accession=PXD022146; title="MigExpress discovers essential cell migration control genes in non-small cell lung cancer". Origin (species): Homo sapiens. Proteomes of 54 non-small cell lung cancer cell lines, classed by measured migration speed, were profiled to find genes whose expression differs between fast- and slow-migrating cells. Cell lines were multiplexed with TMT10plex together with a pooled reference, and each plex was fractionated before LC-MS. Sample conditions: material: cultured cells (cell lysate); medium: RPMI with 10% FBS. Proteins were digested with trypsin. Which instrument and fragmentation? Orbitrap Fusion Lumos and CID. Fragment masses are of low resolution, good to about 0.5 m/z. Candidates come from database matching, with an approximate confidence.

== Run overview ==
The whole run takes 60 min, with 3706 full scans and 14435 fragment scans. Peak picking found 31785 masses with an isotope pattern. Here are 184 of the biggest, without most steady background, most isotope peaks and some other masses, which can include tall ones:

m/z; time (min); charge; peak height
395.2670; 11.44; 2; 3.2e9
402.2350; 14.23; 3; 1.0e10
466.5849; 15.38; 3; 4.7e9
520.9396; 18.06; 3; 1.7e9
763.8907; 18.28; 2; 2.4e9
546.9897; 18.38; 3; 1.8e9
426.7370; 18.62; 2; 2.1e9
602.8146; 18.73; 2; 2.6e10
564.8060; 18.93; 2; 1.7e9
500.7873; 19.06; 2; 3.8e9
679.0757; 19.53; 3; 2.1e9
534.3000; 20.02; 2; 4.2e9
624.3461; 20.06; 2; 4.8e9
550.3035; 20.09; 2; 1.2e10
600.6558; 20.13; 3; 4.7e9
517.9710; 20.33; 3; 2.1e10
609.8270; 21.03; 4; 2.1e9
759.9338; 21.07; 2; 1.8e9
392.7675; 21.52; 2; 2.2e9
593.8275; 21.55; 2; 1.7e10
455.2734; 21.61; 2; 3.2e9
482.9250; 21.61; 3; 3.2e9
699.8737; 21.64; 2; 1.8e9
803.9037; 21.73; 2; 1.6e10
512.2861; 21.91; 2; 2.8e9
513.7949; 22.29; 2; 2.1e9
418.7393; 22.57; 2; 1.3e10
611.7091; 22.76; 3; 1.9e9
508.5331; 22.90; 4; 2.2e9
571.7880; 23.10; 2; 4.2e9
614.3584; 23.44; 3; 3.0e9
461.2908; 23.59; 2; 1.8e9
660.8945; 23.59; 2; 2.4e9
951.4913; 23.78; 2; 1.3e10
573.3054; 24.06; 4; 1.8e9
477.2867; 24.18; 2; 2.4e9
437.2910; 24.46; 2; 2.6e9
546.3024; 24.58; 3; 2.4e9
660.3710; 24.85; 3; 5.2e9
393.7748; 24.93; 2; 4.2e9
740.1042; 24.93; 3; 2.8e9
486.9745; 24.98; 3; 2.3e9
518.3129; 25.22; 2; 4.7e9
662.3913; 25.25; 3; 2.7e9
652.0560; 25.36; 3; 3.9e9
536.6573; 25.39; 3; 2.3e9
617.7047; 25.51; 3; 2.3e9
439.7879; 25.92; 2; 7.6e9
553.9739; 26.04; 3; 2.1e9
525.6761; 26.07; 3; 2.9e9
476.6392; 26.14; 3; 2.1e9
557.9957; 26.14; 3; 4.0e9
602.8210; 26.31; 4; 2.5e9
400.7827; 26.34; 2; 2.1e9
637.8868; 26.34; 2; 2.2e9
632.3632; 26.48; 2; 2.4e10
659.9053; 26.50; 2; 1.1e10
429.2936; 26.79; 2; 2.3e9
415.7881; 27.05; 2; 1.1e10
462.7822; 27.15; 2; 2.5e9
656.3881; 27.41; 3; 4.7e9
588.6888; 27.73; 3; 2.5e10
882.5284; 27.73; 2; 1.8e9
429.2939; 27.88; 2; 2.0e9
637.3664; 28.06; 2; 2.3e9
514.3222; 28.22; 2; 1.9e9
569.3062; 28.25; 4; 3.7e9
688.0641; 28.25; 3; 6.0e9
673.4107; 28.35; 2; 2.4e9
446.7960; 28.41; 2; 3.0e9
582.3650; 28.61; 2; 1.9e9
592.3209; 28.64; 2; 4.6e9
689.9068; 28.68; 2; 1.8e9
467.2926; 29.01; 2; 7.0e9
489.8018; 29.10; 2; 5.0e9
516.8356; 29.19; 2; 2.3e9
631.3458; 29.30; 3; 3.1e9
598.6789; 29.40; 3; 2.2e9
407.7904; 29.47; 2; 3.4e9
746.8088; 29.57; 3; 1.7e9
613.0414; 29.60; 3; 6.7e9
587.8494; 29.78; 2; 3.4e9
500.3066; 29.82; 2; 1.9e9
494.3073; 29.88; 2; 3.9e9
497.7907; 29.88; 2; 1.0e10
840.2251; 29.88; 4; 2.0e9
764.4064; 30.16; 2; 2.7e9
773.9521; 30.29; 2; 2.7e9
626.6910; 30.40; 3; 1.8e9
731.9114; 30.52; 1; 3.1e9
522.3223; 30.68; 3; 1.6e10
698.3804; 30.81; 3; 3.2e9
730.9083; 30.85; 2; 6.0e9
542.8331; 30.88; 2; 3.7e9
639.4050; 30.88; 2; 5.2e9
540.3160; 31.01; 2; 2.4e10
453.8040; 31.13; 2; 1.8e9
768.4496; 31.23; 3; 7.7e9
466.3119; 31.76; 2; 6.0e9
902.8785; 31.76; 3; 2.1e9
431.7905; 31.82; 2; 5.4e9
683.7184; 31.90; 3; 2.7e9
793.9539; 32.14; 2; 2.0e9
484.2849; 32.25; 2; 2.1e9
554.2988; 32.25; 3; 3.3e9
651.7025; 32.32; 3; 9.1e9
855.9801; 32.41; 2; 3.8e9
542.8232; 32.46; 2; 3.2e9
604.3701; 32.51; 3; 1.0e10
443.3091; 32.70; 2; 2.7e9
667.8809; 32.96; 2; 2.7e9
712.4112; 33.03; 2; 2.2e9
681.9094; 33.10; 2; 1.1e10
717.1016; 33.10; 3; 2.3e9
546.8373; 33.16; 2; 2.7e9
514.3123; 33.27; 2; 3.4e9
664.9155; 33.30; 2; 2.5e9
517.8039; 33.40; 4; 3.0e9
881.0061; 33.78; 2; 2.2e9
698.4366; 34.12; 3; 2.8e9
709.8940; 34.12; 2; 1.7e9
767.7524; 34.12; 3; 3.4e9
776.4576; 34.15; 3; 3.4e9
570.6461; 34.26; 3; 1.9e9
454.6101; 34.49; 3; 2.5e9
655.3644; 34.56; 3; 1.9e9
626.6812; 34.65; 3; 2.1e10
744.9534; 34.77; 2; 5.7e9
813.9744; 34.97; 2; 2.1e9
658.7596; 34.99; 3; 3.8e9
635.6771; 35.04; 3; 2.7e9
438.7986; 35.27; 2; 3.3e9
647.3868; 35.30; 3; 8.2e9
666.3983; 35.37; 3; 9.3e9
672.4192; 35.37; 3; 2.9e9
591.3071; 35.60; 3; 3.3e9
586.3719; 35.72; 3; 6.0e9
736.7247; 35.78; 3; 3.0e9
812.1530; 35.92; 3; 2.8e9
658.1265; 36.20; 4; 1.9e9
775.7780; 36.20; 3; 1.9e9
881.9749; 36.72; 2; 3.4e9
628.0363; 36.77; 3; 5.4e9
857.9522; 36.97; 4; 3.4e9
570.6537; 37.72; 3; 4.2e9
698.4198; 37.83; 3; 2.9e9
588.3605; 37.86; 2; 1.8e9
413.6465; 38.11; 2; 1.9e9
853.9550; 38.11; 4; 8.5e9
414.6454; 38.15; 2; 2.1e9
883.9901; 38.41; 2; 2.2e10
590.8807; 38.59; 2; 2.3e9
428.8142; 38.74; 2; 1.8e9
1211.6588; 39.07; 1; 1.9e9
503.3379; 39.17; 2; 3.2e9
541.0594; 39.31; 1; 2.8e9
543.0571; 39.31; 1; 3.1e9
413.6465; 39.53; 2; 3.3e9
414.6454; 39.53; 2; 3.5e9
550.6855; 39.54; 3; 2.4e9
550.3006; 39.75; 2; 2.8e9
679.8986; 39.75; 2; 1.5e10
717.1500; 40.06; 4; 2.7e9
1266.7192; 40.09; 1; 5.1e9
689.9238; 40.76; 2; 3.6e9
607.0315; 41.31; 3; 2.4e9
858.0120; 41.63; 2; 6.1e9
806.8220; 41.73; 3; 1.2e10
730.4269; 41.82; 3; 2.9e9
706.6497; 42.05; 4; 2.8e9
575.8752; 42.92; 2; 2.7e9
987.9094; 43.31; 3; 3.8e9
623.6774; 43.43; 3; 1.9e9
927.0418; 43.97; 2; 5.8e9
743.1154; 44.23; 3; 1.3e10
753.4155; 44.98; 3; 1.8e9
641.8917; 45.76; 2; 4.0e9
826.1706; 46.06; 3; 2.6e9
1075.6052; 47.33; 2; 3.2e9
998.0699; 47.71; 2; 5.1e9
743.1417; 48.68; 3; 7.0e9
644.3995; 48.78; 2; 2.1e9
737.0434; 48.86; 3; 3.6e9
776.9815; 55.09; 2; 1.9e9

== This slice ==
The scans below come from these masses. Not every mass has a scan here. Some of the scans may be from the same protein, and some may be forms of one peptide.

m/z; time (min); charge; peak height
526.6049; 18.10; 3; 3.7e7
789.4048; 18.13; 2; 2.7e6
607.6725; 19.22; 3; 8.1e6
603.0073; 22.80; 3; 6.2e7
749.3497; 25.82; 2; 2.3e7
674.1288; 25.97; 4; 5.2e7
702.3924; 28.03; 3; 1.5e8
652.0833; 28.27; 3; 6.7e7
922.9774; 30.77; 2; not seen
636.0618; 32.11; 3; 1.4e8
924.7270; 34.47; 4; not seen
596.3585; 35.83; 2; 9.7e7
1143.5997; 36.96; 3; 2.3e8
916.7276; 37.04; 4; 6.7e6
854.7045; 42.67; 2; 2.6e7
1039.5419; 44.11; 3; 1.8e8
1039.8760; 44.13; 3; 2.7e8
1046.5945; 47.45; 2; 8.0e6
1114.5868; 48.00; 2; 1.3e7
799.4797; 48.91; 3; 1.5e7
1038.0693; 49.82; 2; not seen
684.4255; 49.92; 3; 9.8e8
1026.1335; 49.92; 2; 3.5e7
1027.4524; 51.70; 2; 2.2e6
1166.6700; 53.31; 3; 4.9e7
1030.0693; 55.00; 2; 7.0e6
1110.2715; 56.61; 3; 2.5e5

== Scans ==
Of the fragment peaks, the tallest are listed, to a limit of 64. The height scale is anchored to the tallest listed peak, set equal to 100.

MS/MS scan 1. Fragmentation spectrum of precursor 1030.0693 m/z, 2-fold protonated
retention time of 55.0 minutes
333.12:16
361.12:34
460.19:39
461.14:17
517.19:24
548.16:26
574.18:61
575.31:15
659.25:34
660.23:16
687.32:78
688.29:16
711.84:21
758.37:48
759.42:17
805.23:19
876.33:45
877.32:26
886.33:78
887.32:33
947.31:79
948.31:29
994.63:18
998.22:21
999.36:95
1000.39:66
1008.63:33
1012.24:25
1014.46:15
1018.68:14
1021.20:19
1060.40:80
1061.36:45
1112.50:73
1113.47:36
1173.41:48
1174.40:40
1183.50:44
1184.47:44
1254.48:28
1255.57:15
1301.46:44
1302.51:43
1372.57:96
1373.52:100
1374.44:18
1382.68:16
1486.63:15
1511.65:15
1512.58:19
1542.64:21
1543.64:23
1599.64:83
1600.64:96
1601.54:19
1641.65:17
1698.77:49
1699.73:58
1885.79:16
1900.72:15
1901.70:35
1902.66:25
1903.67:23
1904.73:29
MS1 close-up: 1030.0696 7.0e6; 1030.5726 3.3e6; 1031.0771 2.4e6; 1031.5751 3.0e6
Ranked matches:
- [TMT6plex]-MVGGIAQIIAAQEEMLR, almost certain, 99%
From: Talin-1 (TLN1, Q9Y490)
Annotated peaks:
- 333.12: a1
- 361.12: b1
- 460.19: b2
- 517.19: b3
- 548.16: y4
- 574.18: b4
- 575.31: b4 isotope
- 659.25: a5 or y5-H2O
- 687.32: b5
- 688.29: b5 isotope
- 758.37: b6
- 759.42: b6 isotope
- 805.23: y6
- 876.33: y7
- 877.32: y7 isotope
- 886.33: b7
- 887.32: b7 isotope
- 947.31: y8
- 948.31: y8 isotope
- 999.36: b8
- 1000.39: b8 isotope
- 1021.20: parent-H2O++
- 1060.40: y9
- 1061.36: y9 isotope
- 1112.50: b9
- 1113.47: b9 isotope
- 1173.41: y10
- 1174.40: y10 isotope
- 1183.50: b10
- 1254.48: b11
- 1255.57: b11 isotope
- 1301.46: y11
- 1302.51: y11 isotope
- 1372.57: y12
- 1373.52: y12 isotope
- 1382.68: b12
- 1511.65: b13
- 1542.64: y14
- 1543.64: y14 isotope
- 1599.64: y15
- 1600.64: y15 isotope
- 1698.77: y16
- 1699.73: y16 isotope

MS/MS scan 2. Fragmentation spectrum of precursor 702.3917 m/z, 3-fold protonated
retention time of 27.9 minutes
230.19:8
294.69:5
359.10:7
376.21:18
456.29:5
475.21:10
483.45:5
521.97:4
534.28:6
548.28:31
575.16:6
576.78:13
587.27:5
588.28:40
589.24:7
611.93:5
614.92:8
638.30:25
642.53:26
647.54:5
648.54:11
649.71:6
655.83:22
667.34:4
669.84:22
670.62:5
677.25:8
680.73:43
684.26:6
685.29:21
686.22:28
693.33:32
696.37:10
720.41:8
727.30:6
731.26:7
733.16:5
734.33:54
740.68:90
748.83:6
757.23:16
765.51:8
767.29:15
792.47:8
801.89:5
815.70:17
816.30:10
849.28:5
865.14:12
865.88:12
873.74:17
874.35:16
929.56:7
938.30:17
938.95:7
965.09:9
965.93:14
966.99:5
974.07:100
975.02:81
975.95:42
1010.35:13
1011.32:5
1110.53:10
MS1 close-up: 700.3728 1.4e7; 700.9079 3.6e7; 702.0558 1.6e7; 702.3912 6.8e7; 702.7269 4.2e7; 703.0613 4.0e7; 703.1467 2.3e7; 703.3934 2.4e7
Ranked matches:
- [TMT6plex]-EYSK[TMT6plex]EGWEYVK[TMT6plex], almost certain, 99%
From: MICOS complex subunit MIC13 (MICOS13, Q5XKP0)
Annotated peaks:
- 376.21: y1
- 475.21: y2
- 548.28: b5++
- 576.78: b6++
- 638.30: y3
- 669.84: b7++
- 696.37: parent-H2O+++
- 734.33: b8++
- 748.83: y8++
- 767.29: y4
- 792.47: y9++
- 815.70: b9++
- 865.14: b10++ or y10-H2O++
- 873.74: y10++
- 1010.35: y6
- 1011.32: y6 isotope

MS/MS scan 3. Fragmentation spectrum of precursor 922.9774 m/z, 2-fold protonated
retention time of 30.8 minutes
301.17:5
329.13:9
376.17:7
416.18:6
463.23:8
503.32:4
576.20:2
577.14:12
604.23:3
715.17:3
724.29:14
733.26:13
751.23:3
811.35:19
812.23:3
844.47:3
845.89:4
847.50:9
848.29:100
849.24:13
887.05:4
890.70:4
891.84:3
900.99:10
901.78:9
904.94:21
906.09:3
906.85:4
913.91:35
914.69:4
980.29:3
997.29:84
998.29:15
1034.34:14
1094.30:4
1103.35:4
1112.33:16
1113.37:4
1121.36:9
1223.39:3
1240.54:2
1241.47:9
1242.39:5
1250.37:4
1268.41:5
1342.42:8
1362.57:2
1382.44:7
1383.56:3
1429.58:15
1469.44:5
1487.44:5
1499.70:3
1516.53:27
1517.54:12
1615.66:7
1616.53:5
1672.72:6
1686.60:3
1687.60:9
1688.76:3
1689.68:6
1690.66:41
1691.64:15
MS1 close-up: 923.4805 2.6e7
Ranked matches:
- [TMT6plex]-VSSTEDWSFNSK[TMT6plex], almost certain, 99%
From: Beta-mannosidase (MANBA, O00462)
Annotated peaks:
- 301.17: a1
- 329.13: b1
- 376.17: y1
- 416.18: b2
- 463.23: y2
- 576.20: a4
- 577.14: y3
- 604.23: b4
- 724.29: y4
- 733.26: b5
- 811.35: y5
- 812.23: y5 isotope
- 848.29: b6
- 849.24: b6 isotope
- 913.91: parent-H2O++
- 980.29: y6-NH3
- 997.29: y6
- 998.29: y6 isotope
- 1034.34: b7
- 1103.35: b8-H2O
- 1112.33: y7
- 1113.37: y7 isotope
- 1121.36: b8
- 1223.39: y8-H2O
- 1240.54: a9
- 1241.47: y8
- 1242.39: y8 isotope
- 1250.37: b9-H2O
- 1268.41: b9
- 1342.42: y9
- 1382.44: b10
- 1383.56: b10 isotope
- 1429.58: y10
- 1469.44: b11
- 1499.70: y11-NH3
- 1516.53: y11
- 1517.54: y11 isotope

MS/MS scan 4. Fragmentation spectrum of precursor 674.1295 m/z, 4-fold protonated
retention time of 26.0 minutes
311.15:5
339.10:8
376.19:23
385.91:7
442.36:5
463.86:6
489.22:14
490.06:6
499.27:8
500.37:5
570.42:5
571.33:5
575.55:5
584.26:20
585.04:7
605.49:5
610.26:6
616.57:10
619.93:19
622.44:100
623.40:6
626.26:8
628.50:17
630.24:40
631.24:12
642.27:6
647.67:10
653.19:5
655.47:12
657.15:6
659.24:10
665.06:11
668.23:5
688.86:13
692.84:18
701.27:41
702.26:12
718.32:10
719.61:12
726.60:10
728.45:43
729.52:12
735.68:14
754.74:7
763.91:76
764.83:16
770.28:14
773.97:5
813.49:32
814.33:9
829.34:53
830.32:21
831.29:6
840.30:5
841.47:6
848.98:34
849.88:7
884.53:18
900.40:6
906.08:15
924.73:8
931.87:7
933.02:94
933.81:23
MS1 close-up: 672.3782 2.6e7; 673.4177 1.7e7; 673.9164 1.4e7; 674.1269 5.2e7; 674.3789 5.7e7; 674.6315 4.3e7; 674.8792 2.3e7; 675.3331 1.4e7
Ranked matches:
- LASEAK[TMT6plex]PAAVAAENEEIGSHIK[TMT6plex], almost certain, 99%
From: Talin-1 (TLN1, Q9Y490)
Annotated peaks:
- 376.19: y1
- 442.36: y6++
- 463.86: b7++
- 489.22: y2
- 490.06: y2 isotope
- 499.27: b8++
- 619.93: b11++
- 622.44: y16+++
- 626.26: y3
- 628.50: y9++
- 655.47: b12++
- 692.84: y10++
- 728.45: y11++
- 763.91: y12++
- 770.28: y5
- 813.49: y13++
- 829.34: b6
- 830.32: b6 isotope
- 841.47: b15++
- 848.98: y14++
- 884.53: y15++
- 906.08: b16++
- 933.02: y16++

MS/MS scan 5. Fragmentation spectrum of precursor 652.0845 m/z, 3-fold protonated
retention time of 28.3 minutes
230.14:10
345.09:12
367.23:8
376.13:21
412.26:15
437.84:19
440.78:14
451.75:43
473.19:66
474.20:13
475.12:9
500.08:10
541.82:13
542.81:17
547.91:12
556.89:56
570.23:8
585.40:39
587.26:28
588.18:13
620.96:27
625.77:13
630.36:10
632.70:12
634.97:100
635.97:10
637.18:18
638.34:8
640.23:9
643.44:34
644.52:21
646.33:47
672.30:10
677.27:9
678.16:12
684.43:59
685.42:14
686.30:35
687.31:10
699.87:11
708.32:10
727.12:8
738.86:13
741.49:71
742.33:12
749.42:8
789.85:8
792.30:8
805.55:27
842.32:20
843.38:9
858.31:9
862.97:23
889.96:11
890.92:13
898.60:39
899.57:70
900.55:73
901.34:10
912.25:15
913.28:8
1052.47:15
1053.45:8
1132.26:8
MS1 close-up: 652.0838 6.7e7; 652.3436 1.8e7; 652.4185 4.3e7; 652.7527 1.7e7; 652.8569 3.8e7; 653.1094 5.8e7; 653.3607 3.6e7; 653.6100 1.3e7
Ranked matches:
- [TMT6plex]-DLSK[TMT6plex]PIGVVNPK[TMT6plex], almost certain, 99%
From: Neurobeachin-like protein 2 (NBEAL2, Q6ZNJ1)
Annotated peaks:
- 345.09: b1
- 376.13: y1
- 451.75: b4++
- 473.19: y2
- 474.20: y2 isotope
- 547.91: b6-H2O++
- 556.89: b6++
- 570.23: y3-NH3
- 585.40: b7++
- 587.26: y3
- 588.18: y3 isotope
- 625.77: b8-H2O++
- 634.97: b8++
- 646.33: parent-H2O+++
- 684.43: b9++
- 686.30: y4
- 687.31: y4 isotope
- 741.49: b10++
- 789.85: b11++
- 805.55: y11++
- 842.32: y6
- 843.38: y6 isotope
- 1052.47: y8
- 1053.45: y8 isotope

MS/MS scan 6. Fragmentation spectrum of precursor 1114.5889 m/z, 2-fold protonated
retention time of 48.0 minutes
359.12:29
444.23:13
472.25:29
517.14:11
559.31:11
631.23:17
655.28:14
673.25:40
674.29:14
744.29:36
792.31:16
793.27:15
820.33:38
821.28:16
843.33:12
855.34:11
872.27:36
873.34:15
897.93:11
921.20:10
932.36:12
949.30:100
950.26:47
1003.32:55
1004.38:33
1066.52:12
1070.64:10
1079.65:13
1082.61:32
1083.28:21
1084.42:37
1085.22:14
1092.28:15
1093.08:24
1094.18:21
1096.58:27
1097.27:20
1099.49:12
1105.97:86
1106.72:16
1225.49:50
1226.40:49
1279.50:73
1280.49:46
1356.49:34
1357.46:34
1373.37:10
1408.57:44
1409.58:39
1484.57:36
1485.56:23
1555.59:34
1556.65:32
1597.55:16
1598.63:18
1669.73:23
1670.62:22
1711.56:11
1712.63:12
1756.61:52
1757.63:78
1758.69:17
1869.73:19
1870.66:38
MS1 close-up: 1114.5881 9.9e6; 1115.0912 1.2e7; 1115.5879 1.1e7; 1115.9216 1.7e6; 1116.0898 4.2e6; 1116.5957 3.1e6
Ranked matches:
- [TMT6plex]-EISNFEYLMQLNTIAGR, almost certain, 99%
From: Neurobeachin-like protein 2 (NBEAL2, Q6ZNJ1)
Annotated peaks:
- 359.12: b1
- 444.23: a2
- 472.25: b2
- 517.14: y5
- 559.31: b3
- 631.23: y6
- 655.28: b4-H2O
- 673.25: b4
- 674.29: b4 isotope
- 744.29: y7
- 792.31: a5
- 820.33: b5
- 821.28: b5 isotope
- 855.34: y8-NH3
- 872.27: y8
- 873.34: y8 isotope
- 932.36: b6-NH3
- 949.30: b6
- 950.26: b6 isotope
- 1003.32: y9
- 1004.38: y9 isotope
- 1084.42: a7
- 1099.49: y10-NH3
- 1225.49: b8
- 1226.40: b8 isotope
- 1279.50: y11
- 1280.49: y11 isotope
- 1356.49: b9
- 1357.46: b9 isotope
- 1408.57: y12
- 1409.58: y12 isotope
- 1484.57: b10
- 1485.56: b10 isotope
- 1555.59: y13
- 1556.65: y13 isotope
- 1597.55: b11
- 1598.63: b11 isotope
- 1669.73: y14
- 1670.62: y14 isotope
- 1711.56: b12
- 1712.63: b12 isotope
- 1756.61: y15
- 1869.73: y16

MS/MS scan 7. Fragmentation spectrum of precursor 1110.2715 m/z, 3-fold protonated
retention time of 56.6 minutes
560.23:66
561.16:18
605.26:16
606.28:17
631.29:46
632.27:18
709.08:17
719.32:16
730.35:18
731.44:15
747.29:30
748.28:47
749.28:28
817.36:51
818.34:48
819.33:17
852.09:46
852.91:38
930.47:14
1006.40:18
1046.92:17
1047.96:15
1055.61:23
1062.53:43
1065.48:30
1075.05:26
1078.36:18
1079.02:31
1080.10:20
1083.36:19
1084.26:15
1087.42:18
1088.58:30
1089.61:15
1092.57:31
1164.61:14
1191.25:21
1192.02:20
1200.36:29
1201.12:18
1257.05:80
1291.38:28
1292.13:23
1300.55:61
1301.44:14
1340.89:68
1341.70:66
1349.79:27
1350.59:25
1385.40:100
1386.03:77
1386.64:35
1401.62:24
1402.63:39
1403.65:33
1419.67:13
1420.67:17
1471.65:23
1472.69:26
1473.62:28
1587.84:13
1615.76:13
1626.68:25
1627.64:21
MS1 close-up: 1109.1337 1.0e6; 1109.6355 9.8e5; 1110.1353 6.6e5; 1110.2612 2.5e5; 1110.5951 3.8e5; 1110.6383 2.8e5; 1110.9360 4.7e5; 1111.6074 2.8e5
Ranked matches:
- [TMT6plex]-IYFPIRDSWNAGIM[Oxidation]TVMSALSVAPSK[TMT6plex], highly likely, 85%
- [TMT6plex]-IYFPIRDSWNAGIMTVM[Oxidation]SALSVAPSK[TMT6plex], less likely, 5%
From: MICOS complex subunit MIC13 (MICOS13, Q5XKP0)
Annotated peaks (top candidate):
- 560.23: y3
- 561.16: y3 isotope
- 631.29: y4
- 632.27: y4 isotope
- 730.35: y5
- 817.36: y6
- 930.47: y7
- 1006.40: b15++
- 1055.61: b16++
- 1088.58: y9
- 1089.61: y9 isotope
- 1164.61: b18++
- 1191.25: b19-H2O++
- 1200.36: b19++
- 1257.05: b20++
- 1300.55: b21++
- 1349.79: b22++
- 1385.40: b23++
- 1401.62: y12-H2O
- 1419.67: y12

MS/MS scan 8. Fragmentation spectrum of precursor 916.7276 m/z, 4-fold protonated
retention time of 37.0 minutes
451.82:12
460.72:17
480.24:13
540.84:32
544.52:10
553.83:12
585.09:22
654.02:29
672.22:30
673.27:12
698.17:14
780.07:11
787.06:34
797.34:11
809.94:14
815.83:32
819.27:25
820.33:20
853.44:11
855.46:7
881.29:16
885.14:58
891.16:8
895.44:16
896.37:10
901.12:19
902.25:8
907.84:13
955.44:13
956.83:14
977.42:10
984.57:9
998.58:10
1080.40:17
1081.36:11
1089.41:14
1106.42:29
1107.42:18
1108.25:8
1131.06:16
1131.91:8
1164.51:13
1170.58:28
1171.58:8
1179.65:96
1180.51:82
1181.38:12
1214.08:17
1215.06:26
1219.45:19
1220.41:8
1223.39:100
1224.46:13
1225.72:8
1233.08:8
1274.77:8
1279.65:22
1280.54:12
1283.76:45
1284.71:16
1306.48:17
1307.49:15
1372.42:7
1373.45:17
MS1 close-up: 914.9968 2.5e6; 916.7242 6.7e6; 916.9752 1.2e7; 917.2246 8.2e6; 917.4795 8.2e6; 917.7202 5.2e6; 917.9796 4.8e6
Ranked matches:
- [TMT6plex]-VTNGAFTGEISPGM[Oxidation]IK[TMT6plex]DC[Carbamidomethyl]GATWVVLGHSER, more likely than not, 65%
- [TMT6plex]-VTNGAFTGEISPGMIK[TMT6plex]DC[Carbamidomethyl]GATW[Oxidation]VVLGHSER, less likely, 25%
From: Triosephosphate isomerase (TPI1, P60174)
Annotated peaks (top candidate):
- 585.09: y5
- 672.22: b5
- 673.27: b5 isotope
- 698.17: y6
- 787.06: y19+++
- 797.34: y7
- 815.83: y20+++
- 819.27: b6
- 896.37: y8
- 977.42: b8
- 1089.41: b9-NH3
- 1106.42: b9
- 1107.42: b9 isotope
- 1131.06: y18++
- 1179.65: y19++
- 1214.08: y20-H2O++
- 1219.45: b10
- 1220.41: b10 isotope
- 1223.39: y20++
- 1279.65: y21++
- 1306.48: b11
- 1307.49: b11 isotope
- 1372.42: y23++

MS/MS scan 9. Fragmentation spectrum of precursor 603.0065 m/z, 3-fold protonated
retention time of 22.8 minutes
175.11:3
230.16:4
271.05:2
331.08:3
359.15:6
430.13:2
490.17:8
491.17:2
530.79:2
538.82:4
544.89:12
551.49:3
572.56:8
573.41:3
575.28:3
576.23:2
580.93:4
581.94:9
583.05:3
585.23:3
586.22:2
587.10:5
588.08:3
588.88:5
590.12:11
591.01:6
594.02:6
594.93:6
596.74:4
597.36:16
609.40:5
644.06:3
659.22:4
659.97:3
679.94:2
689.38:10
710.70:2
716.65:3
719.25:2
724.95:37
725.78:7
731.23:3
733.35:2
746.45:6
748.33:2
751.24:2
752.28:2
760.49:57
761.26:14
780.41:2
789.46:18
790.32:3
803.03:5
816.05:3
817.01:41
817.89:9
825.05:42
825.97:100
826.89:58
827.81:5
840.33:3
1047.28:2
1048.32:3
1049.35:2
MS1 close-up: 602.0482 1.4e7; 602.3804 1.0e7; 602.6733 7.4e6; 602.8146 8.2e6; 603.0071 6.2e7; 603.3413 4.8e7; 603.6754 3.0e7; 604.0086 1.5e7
Ranked matches:
- [TMT6plex]-EMIQK[TMT6plex]EC[Carbamidomethyl]AAIR, almost certain, 99%
From: AP-1 complex subunit gamma-1 (AP1G1, O43747)
Annotated peaks:
- 175.11: y1
- 331.08: a1
- 430.13: y4
- 490.17: b2
- 491.17: b2 isotope
- 538.82: y7++
- 544.89: b5++
- 575.28: a3
- 585.23: b3-H2O
- 590.12: y5
- 591.01: y5 isotope
- 597.36: parent-H2O+++
- 609.40: b6++
- 659.22: y9++
- 689.38: b7++
- 719.25: y6
- 724.95: y10++ or b8++
- 731.23: b4
- 760.49: b9++
- 817.01: b10++

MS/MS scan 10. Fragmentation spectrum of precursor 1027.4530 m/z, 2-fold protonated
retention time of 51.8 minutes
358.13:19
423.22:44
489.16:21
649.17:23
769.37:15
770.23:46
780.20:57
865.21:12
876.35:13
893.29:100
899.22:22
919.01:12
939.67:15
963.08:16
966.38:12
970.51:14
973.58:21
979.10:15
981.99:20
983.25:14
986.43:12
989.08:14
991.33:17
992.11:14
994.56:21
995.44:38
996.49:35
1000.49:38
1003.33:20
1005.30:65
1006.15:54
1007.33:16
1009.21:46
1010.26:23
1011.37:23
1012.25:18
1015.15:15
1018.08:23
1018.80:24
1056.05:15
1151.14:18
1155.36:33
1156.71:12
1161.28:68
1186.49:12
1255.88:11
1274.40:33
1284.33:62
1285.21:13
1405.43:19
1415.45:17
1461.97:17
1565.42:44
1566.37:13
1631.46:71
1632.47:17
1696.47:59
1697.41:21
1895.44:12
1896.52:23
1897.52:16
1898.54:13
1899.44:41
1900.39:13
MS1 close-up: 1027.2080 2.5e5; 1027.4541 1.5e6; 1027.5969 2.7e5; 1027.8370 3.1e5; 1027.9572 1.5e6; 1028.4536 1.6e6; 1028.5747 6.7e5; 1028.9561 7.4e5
Ranked matches:
- [TMT6plex]-QMC[Carbamidomethyl]MIMMEMTDFTR, almost certain, 99%
From: Catenin alpha-1 (CTNNA1, P35221) (or a close relative)
Annotated peaks:
- 358.13: b1
- 423.22: y3
- 489.16: b2
- 649.17: b3
- 770.23: y6
- 780.20: b4
- 865.21: a5
- 876.35: b5-NH3
- 893.29: b5
- 899.22: y7
- 1155.36: b7
- 1161.28: y9
- 1274.40: y10
- 1284.33: b8
- 1285.21: b8 isotope
- 1405.43: y11
- 1415.45: b9
- 1565.42: y12
- 1566.37: y12 isotope
- 1631.46: b11
- 1632.47: b11 isotope
- 1696.47: y13
- 1697.41: y13 isotope

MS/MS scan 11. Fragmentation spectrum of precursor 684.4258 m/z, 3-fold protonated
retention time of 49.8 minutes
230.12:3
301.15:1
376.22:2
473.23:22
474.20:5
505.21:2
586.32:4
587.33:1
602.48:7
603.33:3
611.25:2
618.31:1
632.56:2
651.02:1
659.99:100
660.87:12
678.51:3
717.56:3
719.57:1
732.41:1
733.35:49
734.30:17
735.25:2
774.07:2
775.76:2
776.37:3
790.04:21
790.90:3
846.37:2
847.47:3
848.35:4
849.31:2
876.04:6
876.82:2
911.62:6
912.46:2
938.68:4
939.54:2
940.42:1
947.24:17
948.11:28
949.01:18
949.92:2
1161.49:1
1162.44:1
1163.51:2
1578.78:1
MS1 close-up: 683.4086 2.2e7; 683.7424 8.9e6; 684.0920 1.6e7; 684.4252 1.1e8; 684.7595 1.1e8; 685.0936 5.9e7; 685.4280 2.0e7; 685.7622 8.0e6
Ranked matches:
- [TMT6plex]-AGFLDLK[TMT6plex]DFLPK[TMT6plex], almost certain, 99%
From: Talin-1 (TLN1, Q9Y490)
Annotated peaks:
- 301.15: b1
- 376.22: y1
- 473.23: y2
- 474.20: y2 isotope
- 505.21: b3
- 586.32: y3
- 587.33: y3 isotope
- 602.48: b7++
- 618.31: b4
- 659.99: y7++ or b8++
- 678.51: parent-H2O+++
- 717.56: y8++
- 733.35: y4 or b5
- 790.04: b10++
- 846.37: b6
- 847.47: y10++
- 848.35: y5
- 849.31: y5 isotope
- 876.04: y11++

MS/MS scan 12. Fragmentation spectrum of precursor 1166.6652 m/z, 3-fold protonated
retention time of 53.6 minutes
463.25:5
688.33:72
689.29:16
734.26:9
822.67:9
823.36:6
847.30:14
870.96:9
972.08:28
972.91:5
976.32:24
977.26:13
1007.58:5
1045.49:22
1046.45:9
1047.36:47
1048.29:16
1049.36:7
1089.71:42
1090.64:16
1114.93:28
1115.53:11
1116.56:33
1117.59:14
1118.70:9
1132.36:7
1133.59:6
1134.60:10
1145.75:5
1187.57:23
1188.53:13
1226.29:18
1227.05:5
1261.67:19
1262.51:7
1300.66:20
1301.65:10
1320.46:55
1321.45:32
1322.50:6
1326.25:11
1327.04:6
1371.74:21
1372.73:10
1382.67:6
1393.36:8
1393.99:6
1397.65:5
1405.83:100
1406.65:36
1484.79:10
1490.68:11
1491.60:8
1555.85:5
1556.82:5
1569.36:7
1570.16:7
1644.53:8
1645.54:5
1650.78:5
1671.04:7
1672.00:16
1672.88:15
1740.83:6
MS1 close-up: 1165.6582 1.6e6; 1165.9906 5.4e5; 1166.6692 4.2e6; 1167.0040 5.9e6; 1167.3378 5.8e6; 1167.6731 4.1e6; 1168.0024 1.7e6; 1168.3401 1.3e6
Ranked matches:
- [TMT6plex]-MSASQLEALC[Carbamidomethyl]PQVINAALALAAK[TMT6plex]PQSK[TMT6plex], almost certain, 99%
From: Catenin alpha-1 (CTNNA1, P35221)
Annotated peaks:
- 463.25: y2
- 688.33: y4
- 689.29: y4 isotope
- 734.26: b5
- 822.67: b13++
- 847.30: b6
- 870.96: y13++
- 972.08: b16++
- 976.32: b7
- 1007.58: b17++
- 1045.49: y5
- 1046.45: y5 isotope
- 1047.36: b8
- 1048.29: b8 isotope
- 1089.71: y17++
- 1116.56: y6
- 1117.59: y6 isotope
- 1187.57: y7
- 1188.53: y7 isotope
- 1226.29: y19++
- 1261.67: y20++
- 1300.66: y8
- 1301.65: y8 isotope
- 1320.46: b10
- 1321.45: b10 isotope
- 1326.25: y21++
- 1371.74: y9
- 1372.73: y9 isotope
- 1382.67: y22++
- 1405.83: b23++
- 1484.79: y10
- 1490.68: y24++
- 1555.85: y11
- 1556.82: y11 isotope
- 1569.36: y26++
- 1644.53: b13
- 1645.54: b13 isotope
- 1740.83: y13

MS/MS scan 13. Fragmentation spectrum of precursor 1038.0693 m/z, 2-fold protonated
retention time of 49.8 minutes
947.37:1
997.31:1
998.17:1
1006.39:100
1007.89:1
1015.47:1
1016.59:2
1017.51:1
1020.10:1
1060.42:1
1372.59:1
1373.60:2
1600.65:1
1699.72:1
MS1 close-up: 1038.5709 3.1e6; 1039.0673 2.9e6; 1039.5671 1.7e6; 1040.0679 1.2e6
Ranked matches:
- [TMT6plex]-M[Oxidation]VGGIAQIIAAQEEMLR, about even, 60%
From: Talin-1 (TLN1, Q9Y490), if the peptide is right
Annotated peaks:
- 1015.47: b8

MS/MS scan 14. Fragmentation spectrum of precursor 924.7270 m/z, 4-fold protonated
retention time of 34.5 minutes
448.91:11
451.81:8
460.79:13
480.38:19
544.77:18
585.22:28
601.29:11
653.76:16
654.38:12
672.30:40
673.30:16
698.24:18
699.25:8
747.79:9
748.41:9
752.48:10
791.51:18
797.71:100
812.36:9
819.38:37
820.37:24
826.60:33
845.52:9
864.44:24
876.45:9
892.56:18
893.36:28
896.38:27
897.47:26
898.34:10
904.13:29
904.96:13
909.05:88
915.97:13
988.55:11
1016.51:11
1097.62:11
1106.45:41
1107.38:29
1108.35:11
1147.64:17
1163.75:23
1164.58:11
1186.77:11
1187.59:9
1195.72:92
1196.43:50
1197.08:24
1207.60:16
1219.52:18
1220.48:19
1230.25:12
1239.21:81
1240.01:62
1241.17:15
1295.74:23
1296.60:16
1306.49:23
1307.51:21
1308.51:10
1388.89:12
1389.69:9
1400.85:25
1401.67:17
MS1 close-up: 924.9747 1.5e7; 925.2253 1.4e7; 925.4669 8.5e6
Ranked matches:
- [TMT6plex]-VTNGAFTGEISPGM[Oxidation]IK[TMT6plex]DC[Carbamidomethyl]GATW[Dioxidation]VVLGHSER, about even, 50%
- [TMT6plex]-VTNGAFTGEISP[Oxidation]GMIK[TMT6plex]DC[Carbamidomethyl]GATW[Dioxidation]VVLGHSER, less likely, 35%
From: Triosephosphate isomerase (TPI1, P60174)
Annotated peaks (top candidate):
- 448.91: y8++
- 585.22: y5
- 601.29: b4
- 672.30: b5
- 673.30: b5 isotope
- 698.24: y6
- 699.25: y6 isotope
- 752.48: y13++
- 797.71: y19+++
- 819.38: b6
- 820.37: b6 isotope
- 826.60: y20+++
- 896.38: y8
- 988.55: y15++
- 1106.45: b9
- 1107.38: b9 isotope
- 1195.72: y19++
- 1196.43: b19-H2O++
- 1219.52: b10
- 1239.21: y20++
- 1295.74: y21++
- 1388.89: y23++
- 1400.85: b22++

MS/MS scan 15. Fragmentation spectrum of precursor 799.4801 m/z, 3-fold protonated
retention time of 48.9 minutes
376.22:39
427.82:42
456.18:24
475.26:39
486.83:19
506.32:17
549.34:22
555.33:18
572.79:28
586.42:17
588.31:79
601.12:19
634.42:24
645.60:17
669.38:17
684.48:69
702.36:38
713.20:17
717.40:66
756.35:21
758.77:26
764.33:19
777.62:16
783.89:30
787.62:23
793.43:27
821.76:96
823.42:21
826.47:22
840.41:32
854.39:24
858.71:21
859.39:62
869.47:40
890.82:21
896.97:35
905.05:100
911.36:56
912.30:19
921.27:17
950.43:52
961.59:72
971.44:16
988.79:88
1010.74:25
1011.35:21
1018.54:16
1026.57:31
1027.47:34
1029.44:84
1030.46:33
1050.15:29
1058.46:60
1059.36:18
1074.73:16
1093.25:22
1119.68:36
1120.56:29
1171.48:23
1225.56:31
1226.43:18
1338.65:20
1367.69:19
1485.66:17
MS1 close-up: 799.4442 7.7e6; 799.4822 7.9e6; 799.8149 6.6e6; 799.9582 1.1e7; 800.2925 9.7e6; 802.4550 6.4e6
Ranked matches:
- [TMT6plex]-LIVNSLC[Carbamidomethyl]PVIFGHELVK[TMT6plex], almost certain, 99%
From: DNA helicase MCM8 (MCM8, Q9UJA3)
Annotated peaks:
- 376.22: y1
- 427.82: y5++
- 456.18: b2 or y6++
- 475.26: y2
- 555.33: b3
- 586.42: y8++
- 588.31: y3
- 669.38: b4
- 684.48: y10++
- 717.40: y4
- 756.35: b5
- 764.33: y11++
- 793.43: parent-H2O+++
- 840.41: b13++
- 854.39: y5
- 869.47: b6
- 905.05: b14++
- 911.36: y6
- 912.30: y6 isotope
- 921.27: y14++
- 961.59: b15++
- 971.44: y15++
- 1011.35: b16++ or b7-H2O
- 1018.54: y16-H2O++
- 1027.47: y16++
- 1029.44: b7
- 1030.46: b7 isotope
- 1058.46: y7
- 1059.36: y7 isotope
- 1171.48: y8
- 1225.56: b9
- 1226.43: b9 isotope
- 1338.65: b10
- 1367.69: y10
- 1485.66: b11

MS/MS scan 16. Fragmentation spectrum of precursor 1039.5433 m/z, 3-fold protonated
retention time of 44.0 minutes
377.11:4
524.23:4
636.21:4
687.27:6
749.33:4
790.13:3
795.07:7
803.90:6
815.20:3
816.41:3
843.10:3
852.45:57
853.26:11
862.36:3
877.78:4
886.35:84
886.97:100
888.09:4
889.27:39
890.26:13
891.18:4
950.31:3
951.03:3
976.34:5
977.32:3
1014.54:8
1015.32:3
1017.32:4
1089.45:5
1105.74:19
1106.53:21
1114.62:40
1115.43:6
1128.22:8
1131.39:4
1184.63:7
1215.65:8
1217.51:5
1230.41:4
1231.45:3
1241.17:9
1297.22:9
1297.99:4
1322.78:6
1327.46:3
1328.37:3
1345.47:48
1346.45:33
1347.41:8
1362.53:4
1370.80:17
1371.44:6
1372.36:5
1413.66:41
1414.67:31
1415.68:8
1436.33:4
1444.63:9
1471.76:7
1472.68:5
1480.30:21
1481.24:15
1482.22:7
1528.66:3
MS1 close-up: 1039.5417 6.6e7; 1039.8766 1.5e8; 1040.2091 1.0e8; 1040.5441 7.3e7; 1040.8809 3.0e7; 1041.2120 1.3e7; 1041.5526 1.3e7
Ranked matches:
- [TMT6plex]-FFYSDQNVDSRDPVQLNLLYVQAR, almost certain, 99%
From: Talin-1 (TLN1, Q9Y490) (or a close relative)
Annotated peaks:
- 377.11: b1
- 524.23: b2
- 636.21: y5
- 687.27: b3
- 749.33: y6
- 852.45: b12++
- 862.36: y7
- 886.97: y15++
- 889.27: b5
- 890.26: b5 isotope
- 950.31: b14++
- 976.34: y8
- 977.32: y8 isotope
- 1014.54: b15++
- 1017.32: b6
- 1089.45: y9
- 1105.74: y19-H2O++
- 1114.62: y19++
- 1128.22: b17++
- 1131.39: b7
- 1184.63: b18++
- 1215.65: y21++
- 1217.51: y10
- 1230.41: b8
- 1231.45: b8 isotope
- 1241.17: b19++
- 1297.22: y22++
- 1322.78: b20++
- 1327.46: b9-H2O
- 1328.37: b9-H2O isotope
- 1345.47: b9
- 1346.45: b9 isotope
- 1370.80: y23++
- 1413.66: y12
- 1414.67: y12 isotope
- 1436.33: b22++
- 1471.76: b23++
- 1528.66: y13

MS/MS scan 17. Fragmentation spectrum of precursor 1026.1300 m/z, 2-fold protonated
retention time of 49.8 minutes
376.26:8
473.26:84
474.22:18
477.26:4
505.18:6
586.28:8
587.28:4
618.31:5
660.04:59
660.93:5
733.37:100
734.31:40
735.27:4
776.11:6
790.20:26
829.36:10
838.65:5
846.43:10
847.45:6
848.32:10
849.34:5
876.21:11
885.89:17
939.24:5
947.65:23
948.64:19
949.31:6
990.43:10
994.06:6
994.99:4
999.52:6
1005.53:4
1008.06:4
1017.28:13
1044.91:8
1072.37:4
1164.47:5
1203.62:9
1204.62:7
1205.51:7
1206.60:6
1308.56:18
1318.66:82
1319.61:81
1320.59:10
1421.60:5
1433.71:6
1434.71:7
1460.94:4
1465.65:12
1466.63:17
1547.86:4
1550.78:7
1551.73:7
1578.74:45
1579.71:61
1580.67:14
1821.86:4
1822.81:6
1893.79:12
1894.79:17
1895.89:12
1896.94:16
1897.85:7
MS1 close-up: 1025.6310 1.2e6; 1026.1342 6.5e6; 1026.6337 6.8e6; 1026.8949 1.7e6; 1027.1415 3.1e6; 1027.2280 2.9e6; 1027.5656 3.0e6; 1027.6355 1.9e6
The same neutral mass as scan 11, in a different charge state and at about the same time. Shared peaks include scan 11's b4, b6, b10++, y1, y2, y3, y5 and y11++.
Ranked matches:
- [TMT6plex]-AGFLDLK[TMT6plex]DFLPK[TMT6plex], almost certain, 99%
From: Talin-1 (TLN1, Q9Y490)
Annotated peaks:
- 376.26: y1
- 473.26: y2
- 474.22: y2 isotope
- 477.26: a3
- 505.18: b3
- 586.28: y3
- 587.28: y3 isotope
- 618.31: b4
- 660.04: y7++ or b8++
- 733.37: y4 or b5
- 790.20: b10++
- 829.36: b11-H2O++ or b6-NH3
- 846.43: b6
- 848.32: y5
- 849.34: y5 isotope
- 876.21: y11++
- 1017.28: parent-H2O++
- 1203.62: b7
- 1204.62: b7 isotope
- 1205.51: y6
- 1206.60: y6 isotope
- 1318.66: y7 or b8
- 1433.71: y8
- 1465.65: b9
- 1550.78: a10
- 1578.74: b10

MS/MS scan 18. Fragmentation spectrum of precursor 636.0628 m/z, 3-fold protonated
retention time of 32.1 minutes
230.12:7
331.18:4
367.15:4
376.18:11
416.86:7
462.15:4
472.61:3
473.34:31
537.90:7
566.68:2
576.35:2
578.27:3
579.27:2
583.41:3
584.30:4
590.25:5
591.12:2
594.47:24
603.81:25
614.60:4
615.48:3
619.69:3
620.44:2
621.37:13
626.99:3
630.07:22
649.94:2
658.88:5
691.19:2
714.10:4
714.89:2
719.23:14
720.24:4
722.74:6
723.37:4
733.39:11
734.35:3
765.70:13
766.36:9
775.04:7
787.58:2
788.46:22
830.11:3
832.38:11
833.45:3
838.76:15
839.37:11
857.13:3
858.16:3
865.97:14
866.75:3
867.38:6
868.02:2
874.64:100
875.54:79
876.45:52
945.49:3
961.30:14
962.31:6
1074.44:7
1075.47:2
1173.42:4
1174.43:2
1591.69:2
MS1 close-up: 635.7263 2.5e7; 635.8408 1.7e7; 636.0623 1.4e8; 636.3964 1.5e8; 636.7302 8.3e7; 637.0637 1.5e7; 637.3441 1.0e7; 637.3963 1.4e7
Ranked matches:
- [TMT6plex]-TMQELELVK[TMT6plex]K[TMT6plex], almost certain, 99%
From: GRIP and coiled-coil domain-containing protein 2 (GCC2, Q8IWJ2)
Annotated peaks:
- 331.18: b1
- 367.15: y2++
- 376.18: y1
- 462.15: b2
- 473.34: y4++
- 578.27: b8-H2O++
- 590.25: b3
- 591.12: b3 isotope
- 594.47: y6++
- 630.07: parent-H2O+++
- 658.88: y7++
- 691.19: a4
- 719.23: b4
- 720.24: b4 isotope
- 722.74: y8++
- 733.39: y2
- 734.35: y2 isotope
- 765.70: b9++
- 788.46: y9++
- 832.38: y3 or b5
- 945.49: y4
- 961.30: b6
- 962.31: b6 isotope
- 1074.44: b7
- 1075.47: b7 isotope
- 1173.42: b8
- 1174.43: b8 isotope

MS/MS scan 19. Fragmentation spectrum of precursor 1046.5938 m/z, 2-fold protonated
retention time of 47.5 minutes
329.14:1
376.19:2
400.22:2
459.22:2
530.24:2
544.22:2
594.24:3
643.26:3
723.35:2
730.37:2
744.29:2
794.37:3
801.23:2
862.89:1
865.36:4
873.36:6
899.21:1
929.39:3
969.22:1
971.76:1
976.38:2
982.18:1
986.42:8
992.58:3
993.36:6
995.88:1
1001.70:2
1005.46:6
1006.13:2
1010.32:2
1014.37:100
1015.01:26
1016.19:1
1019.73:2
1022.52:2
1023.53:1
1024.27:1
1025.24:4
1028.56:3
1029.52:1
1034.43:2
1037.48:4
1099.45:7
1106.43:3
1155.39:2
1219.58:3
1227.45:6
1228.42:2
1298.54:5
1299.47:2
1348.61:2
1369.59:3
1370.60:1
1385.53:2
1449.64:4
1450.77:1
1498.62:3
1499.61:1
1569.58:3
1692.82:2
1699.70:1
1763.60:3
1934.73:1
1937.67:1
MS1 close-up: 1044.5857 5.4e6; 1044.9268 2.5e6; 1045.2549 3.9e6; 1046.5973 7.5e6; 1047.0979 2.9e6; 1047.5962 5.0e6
Ranked matches:
- [TMT6plex]-VAGSVTELIQAAEAM[Oxidation]K[TMT6plex], almost certain, 99%
From: Talin-1 (TLN1, Q9Y490)
Annotated peaks:
- 544.22: b4
- 594.24: y3
- 643.26: b5
- 723.35: y4
- 744.29: b6
- 794.37: y5
- 865.36: y6
- 873.36: b7
- 986.42: b8
- 993.36: y7
- 1037.48: parent-H2O++
- 1099.45: b9
- 1106.43: y8
- 1219.58: y9
- 1227.45: b10
- 1228.42: b10 isotope
- 1298.54: b11
- 1299.47: b11 isotope
- 1369.59: b12
- 1370.60: b12 isotope
- 1449.64: y11
- 1450.77: y11 isotope
- 1498.62: b13
- 1499.61: b13 isotope
- 1569.58: b14

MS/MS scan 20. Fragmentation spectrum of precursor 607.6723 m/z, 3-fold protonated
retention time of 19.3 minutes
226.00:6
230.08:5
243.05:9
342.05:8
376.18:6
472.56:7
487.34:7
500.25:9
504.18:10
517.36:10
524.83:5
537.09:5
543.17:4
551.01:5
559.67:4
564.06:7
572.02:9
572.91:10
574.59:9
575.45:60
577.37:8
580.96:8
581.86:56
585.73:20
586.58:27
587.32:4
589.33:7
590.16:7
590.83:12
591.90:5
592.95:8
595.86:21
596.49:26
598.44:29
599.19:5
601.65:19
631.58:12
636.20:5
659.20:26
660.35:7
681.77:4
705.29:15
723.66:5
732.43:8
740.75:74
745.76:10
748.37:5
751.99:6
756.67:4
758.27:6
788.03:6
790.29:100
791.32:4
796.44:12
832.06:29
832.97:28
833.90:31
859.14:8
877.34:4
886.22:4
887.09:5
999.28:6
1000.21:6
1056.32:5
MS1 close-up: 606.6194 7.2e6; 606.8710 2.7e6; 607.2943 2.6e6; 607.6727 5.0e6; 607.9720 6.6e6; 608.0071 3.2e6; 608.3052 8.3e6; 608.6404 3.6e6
Ranked matches:
- [TMT6plex]-TQAEEREMIQK[TMT6plex], almost certain, 99%
From: AP-1 complex subunit gamma-1 (AP1G1, O43747)
Annotated peaks:
- 376.18: y1
- 487.34: y2-NH3
- 504.18: y2
- 517.36: y6++
- 572.91: y7-H2O++
- 581.86: y7++
- 601.65: parent-H2O+++
- 659.20: b4 or b9++
- 681.77: y9++
- 723.66: b10++
- 745.76: y10++
- 748.37: y4

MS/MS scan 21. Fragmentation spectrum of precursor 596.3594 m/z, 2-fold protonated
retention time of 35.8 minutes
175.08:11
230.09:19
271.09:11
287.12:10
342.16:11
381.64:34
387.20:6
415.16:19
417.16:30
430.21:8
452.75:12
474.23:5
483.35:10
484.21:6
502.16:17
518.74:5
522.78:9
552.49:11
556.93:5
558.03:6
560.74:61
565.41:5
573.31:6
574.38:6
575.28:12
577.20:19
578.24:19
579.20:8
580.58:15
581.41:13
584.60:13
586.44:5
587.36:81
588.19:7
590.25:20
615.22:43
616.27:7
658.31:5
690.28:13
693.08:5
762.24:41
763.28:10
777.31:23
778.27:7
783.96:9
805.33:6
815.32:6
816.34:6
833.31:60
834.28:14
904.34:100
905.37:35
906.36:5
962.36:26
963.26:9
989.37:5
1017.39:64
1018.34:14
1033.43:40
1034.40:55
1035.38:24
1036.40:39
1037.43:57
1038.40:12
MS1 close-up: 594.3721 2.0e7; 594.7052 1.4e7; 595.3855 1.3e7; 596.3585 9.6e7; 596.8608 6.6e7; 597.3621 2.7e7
Ranked matches:
- [TMT6plex]-GQSLFAALR, almost certain, 99%
From: FERM domain-containing protein 8 (FRMD8, Q9BZ67)
Annotated peaks:
- 175.08: y1
- 271.09: y2-NH3
- 287.12: b1
- 342.16: y3-NH3
- 387.20: a2
- 415.16: b2
- 430.21: y4
- 474.23: a3
- 502.16: b3
- 577.20: y5
- 587.36: parent-H2O++
- 615.22: b4
- 616.27: b4 isotope
- 690.28: y6
- 762.24: b5
- 763.28: b5 isotope
- 777.31: y7
- 778.27: y7 isotope
- 805.33: a6
- 815.32: b6-H2O
- 816.34: b6-NH3
- 833.31: b6
- 834.28: b6 isotope
- 904.34: b7
- 905.37: y8
- 906.36: y8 isotope
- 989.37: a8
- 1017.39: b8
- 1018.34: b8 isotope

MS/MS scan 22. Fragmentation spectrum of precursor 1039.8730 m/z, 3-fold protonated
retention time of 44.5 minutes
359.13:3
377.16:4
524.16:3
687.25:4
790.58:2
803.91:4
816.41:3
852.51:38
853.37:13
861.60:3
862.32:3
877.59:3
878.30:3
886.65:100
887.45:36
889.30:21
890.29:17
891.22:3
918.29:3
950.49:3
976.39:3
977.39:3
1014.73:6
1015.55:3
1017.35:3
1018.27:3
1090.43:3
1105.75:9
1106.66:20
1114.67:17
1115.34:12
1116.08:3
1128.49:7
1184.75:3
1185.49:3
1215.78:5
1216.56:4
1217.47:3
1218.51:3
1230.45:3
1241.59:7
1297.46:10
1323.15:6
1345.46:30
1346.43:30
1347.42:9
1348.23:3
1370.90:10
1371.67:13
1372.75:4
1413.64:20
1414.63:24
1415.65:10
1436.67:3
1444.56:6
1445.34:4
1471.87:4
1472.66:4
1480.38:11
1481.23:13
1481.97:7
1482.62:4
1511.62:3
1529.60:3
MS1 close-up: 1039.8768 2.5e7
Against scan 16, this peptide measures about 0.99 Da heavier. Shared peaks include scan 16's b14++, b17++, b19++, b20++, b22++, y7, y15++ and y22++.
Ranked matches:
- [TMT6plex]-FFYSDQNVDSRDPVQLN[Deamidated]LLYVQAR, highly likely, 85%
- [TMT6plex]-FFYSDQNVDSRDPVQ[Deamidated]LNLLYVQAR, less likely, 10%
From: Talin-1 (TLN1, Q9Y490) (or a close relative)
Annotated peaks (top candidate):
- 377.16: b1
- 524.16: b2
- 687.25: b3
- 852.51: b12++
- 862.32: y7
- 886.65: y15++
- 889.30: b5
- 950.49: b14++
- 977.39: y8
- 1017.35: b6
- 1090.43: y9
- 1115.34: y19++
- 1128.49: b17++
- 1230.45: b8
- 1241.59: b19++
- 1297.46: y22++
- 1323.15: b20++
- 1345.46: b9
- 1346.43: b9 isotope
- 1371.67: y23++
- 1414.63: y12
- 1415.65: y12 isotope
- 1436.67: b22++
- 1529.60: y13

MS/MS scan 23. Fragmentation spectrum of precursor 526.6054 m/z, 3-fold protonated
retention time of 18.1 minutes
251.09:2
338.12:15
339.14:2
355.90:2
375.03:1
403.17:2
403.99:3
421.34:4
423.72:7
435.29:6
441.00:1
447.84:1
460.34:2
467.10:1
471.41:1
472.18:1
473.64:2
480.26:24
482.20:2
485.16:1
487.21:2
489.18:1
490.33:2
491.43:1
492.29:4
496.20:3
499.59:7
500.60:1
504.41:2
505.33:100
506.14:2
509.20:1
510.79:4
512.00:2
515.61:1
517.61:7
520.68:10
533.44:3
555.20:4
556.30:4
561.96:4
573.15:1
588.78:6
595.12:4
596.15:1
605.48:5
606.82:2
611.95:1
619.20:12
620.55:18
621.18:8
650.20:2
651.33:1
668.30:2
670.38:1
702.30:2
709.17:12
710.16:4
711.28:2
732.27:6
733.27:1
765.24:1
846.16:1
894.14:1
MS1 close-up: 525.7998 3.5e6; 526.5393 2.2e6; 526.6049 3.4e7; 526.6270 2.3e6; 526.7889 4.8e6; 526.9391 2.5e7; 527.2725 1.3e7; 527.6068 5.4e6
Ranked matches:
- [TMT6plex]-M[Oxidation]IELHNQEYR, almost certain, 99%
From: Procathepsin L (CTSL, P07711)
Annotated peaks:
- 338.12: y2
- 423.72: y6++
- 435.29: b5++
- 480.26: y7++
- 492.29: b6++
- 520.68: parent-H2O+++
- 595.12: y4
- 596.15: y4 isotope
- 619.20: b3
- 620.55: b8++
- 709.17: y5
- 710.16: y5 isotope
- 732.27: b4
- 733.27: b4 isotope

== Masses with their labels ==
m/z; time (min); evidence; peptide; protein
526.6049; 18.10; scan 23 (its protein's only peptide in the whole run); [TMT6plex]-M[Oxidation]IELHNQEYR; CTSL (rests on one peptide)
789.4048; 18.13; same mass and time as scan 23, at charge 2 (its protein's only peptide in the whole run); [TMT6plex]-M[Oxidation]IELHNQEYR; CTSL (rests on one peptide)
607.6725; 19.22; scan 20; [TMT6plex]-TQAEEREMIQK[TMT6plex]; AP1G1
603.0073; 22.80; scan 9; [TMT6plex]-EMIQK[TMT6plex]EC[Carbamidomethyl]AAIR; AP1G1
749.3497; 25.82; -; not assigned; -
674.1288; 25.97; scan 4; LASEAK[TMT6plex]PAAVAAENEEIGSHIK[TMT6plex]; TLN1
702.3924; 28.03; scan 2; [TMT6plex]-EYSK[TMT6plex]EGWEYVK[TMT6plex]; MICOS13
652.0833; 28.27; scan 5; [TMT6plex]-DLSK[TMT6plex]PIGVVNPK[TMT6plex]; NBEAL2
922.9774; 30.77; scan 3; [TMT6plex]-VSSTEDWSFNSK[TMT6plex]; MANBA
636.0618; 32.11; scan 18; [TMT6plex]-TMQELELVK[TMT6plex]K[TMT6plex]; GCC2
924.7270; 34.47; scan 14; [TMT6plex]-VTNGAFTGEISPGM[Oxidation]IK[TMT6plex]DC[Carbamidomethyl]GATW[Dioxidation]VVLGHSER (site uncertain); TPI1
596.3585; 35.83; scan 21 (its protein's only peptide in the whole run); [TMT6plex]-GQSLFAALR; FRMD8 (rests on one peptide)
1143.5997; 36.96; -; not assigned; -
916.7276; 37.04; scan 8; [TMT6plex]-VTNGAFTGEISPGM[Oxidation]IK[TMT6plex]DC[Carbamidomethyl]GATWVVLGHSER (site uncertain); TPI1
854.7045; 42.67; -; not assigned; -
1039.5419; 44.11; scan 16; [TMT6plex]-FFYSDQNVDSRDPVQLNLLYVQAR; TLN1 (or a close relative)
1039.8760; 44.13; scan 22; [TMT6plex]-FFYSDQNVDSRDPVQLN[Deamidated]LLYVQAR (site uncertain); TLN1 (or a close relative)
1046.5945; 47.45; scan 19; [TMT6plex]-VAGSVTELIQAAEAM[Oxidation]K[TMT6plex]; TLN1
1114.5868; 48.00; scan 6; [TMT6plex]-EISNFEYLMQLNTIAGR; NBEAL2
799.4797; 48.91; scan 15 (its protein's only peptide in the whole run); [TMT6plex]-LIVNSLC[Carbamidomethyl]PVIFGHELVK[TMT6plex]; MCM8 (rests on one peptide)
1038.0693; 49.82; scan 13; [TMT6plex]-M[Oxidation]VGGIAQIIAAQEEMLR (uncertain); TLN1, if the peptide is right
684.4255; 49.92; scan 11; [TMT6plex]-AGFLDLK[TMT6plex]DFLPK[TMT6plex]; TLN1
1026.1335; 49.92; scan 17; [TMT6plex]-AGFLDLK[TMT6plex]DFLPK[TMT6plex]; TLN1
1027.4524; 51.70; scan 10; [TMT6plex]-QMC[Carbamidomethyl]MIMMEMTDFTR; CTNNA1 (or a close relative)
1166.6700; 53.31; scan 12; [TMT6plex]-MSASQLEALC[Carbamidomethyl]PQVINAALALAAK[TMT6plex]PQSK[TMT6plex]; CTNNA1
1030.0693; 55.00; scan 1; [TMT6plex]-MVGGIAQIIAAQEEMLR; TLN1
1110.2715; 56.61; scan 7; [TMT6plex]-IYFPIRDSWNAGIM[Oxidation]TVMSALSVAPSK[TMT6plex] (site uncertain); MICOS13

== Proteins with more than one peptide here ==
- Scans 1, 4, 11, 16, 17, 19 and 22: 5 peptides of Talin-1 (TLN1, Q9Y490). These scans cover residues 197-220, 257-268, 1896-1917, 2276-2291 and 2494-2510 of its 2541 residues. 1 of the peptides could also come from a close relative. Scan 13 may belong here too.
- Scans 2 and 7: 2 peptides of MICOS complex subunit MIC13 (MICOS13, Q5XKP0). These scans cover residues 76-101 and 104-114 of its 118 residues.
- Scans 5 and 6: 2 peptides of Neurobeachin-like protein 2 (NBEAL2, Q6ZNJ1). These scans cover residues 2072-2088 and 2121-2132 of its 2754 residues.
- Scans 9 and 20: 2 peptides of AP-1 complex subunit gamma-1 (AP1G1, O43747). These scans cover residues 19-35 of its 822 residues.
- Scans 10 and 12: 2 peptides of Catenin alpha-1 (CTNNA1, P35221). These scans cover residues 452-478 and 718-731 of its 906 residues. 1 of the peptides could also come from a close relative.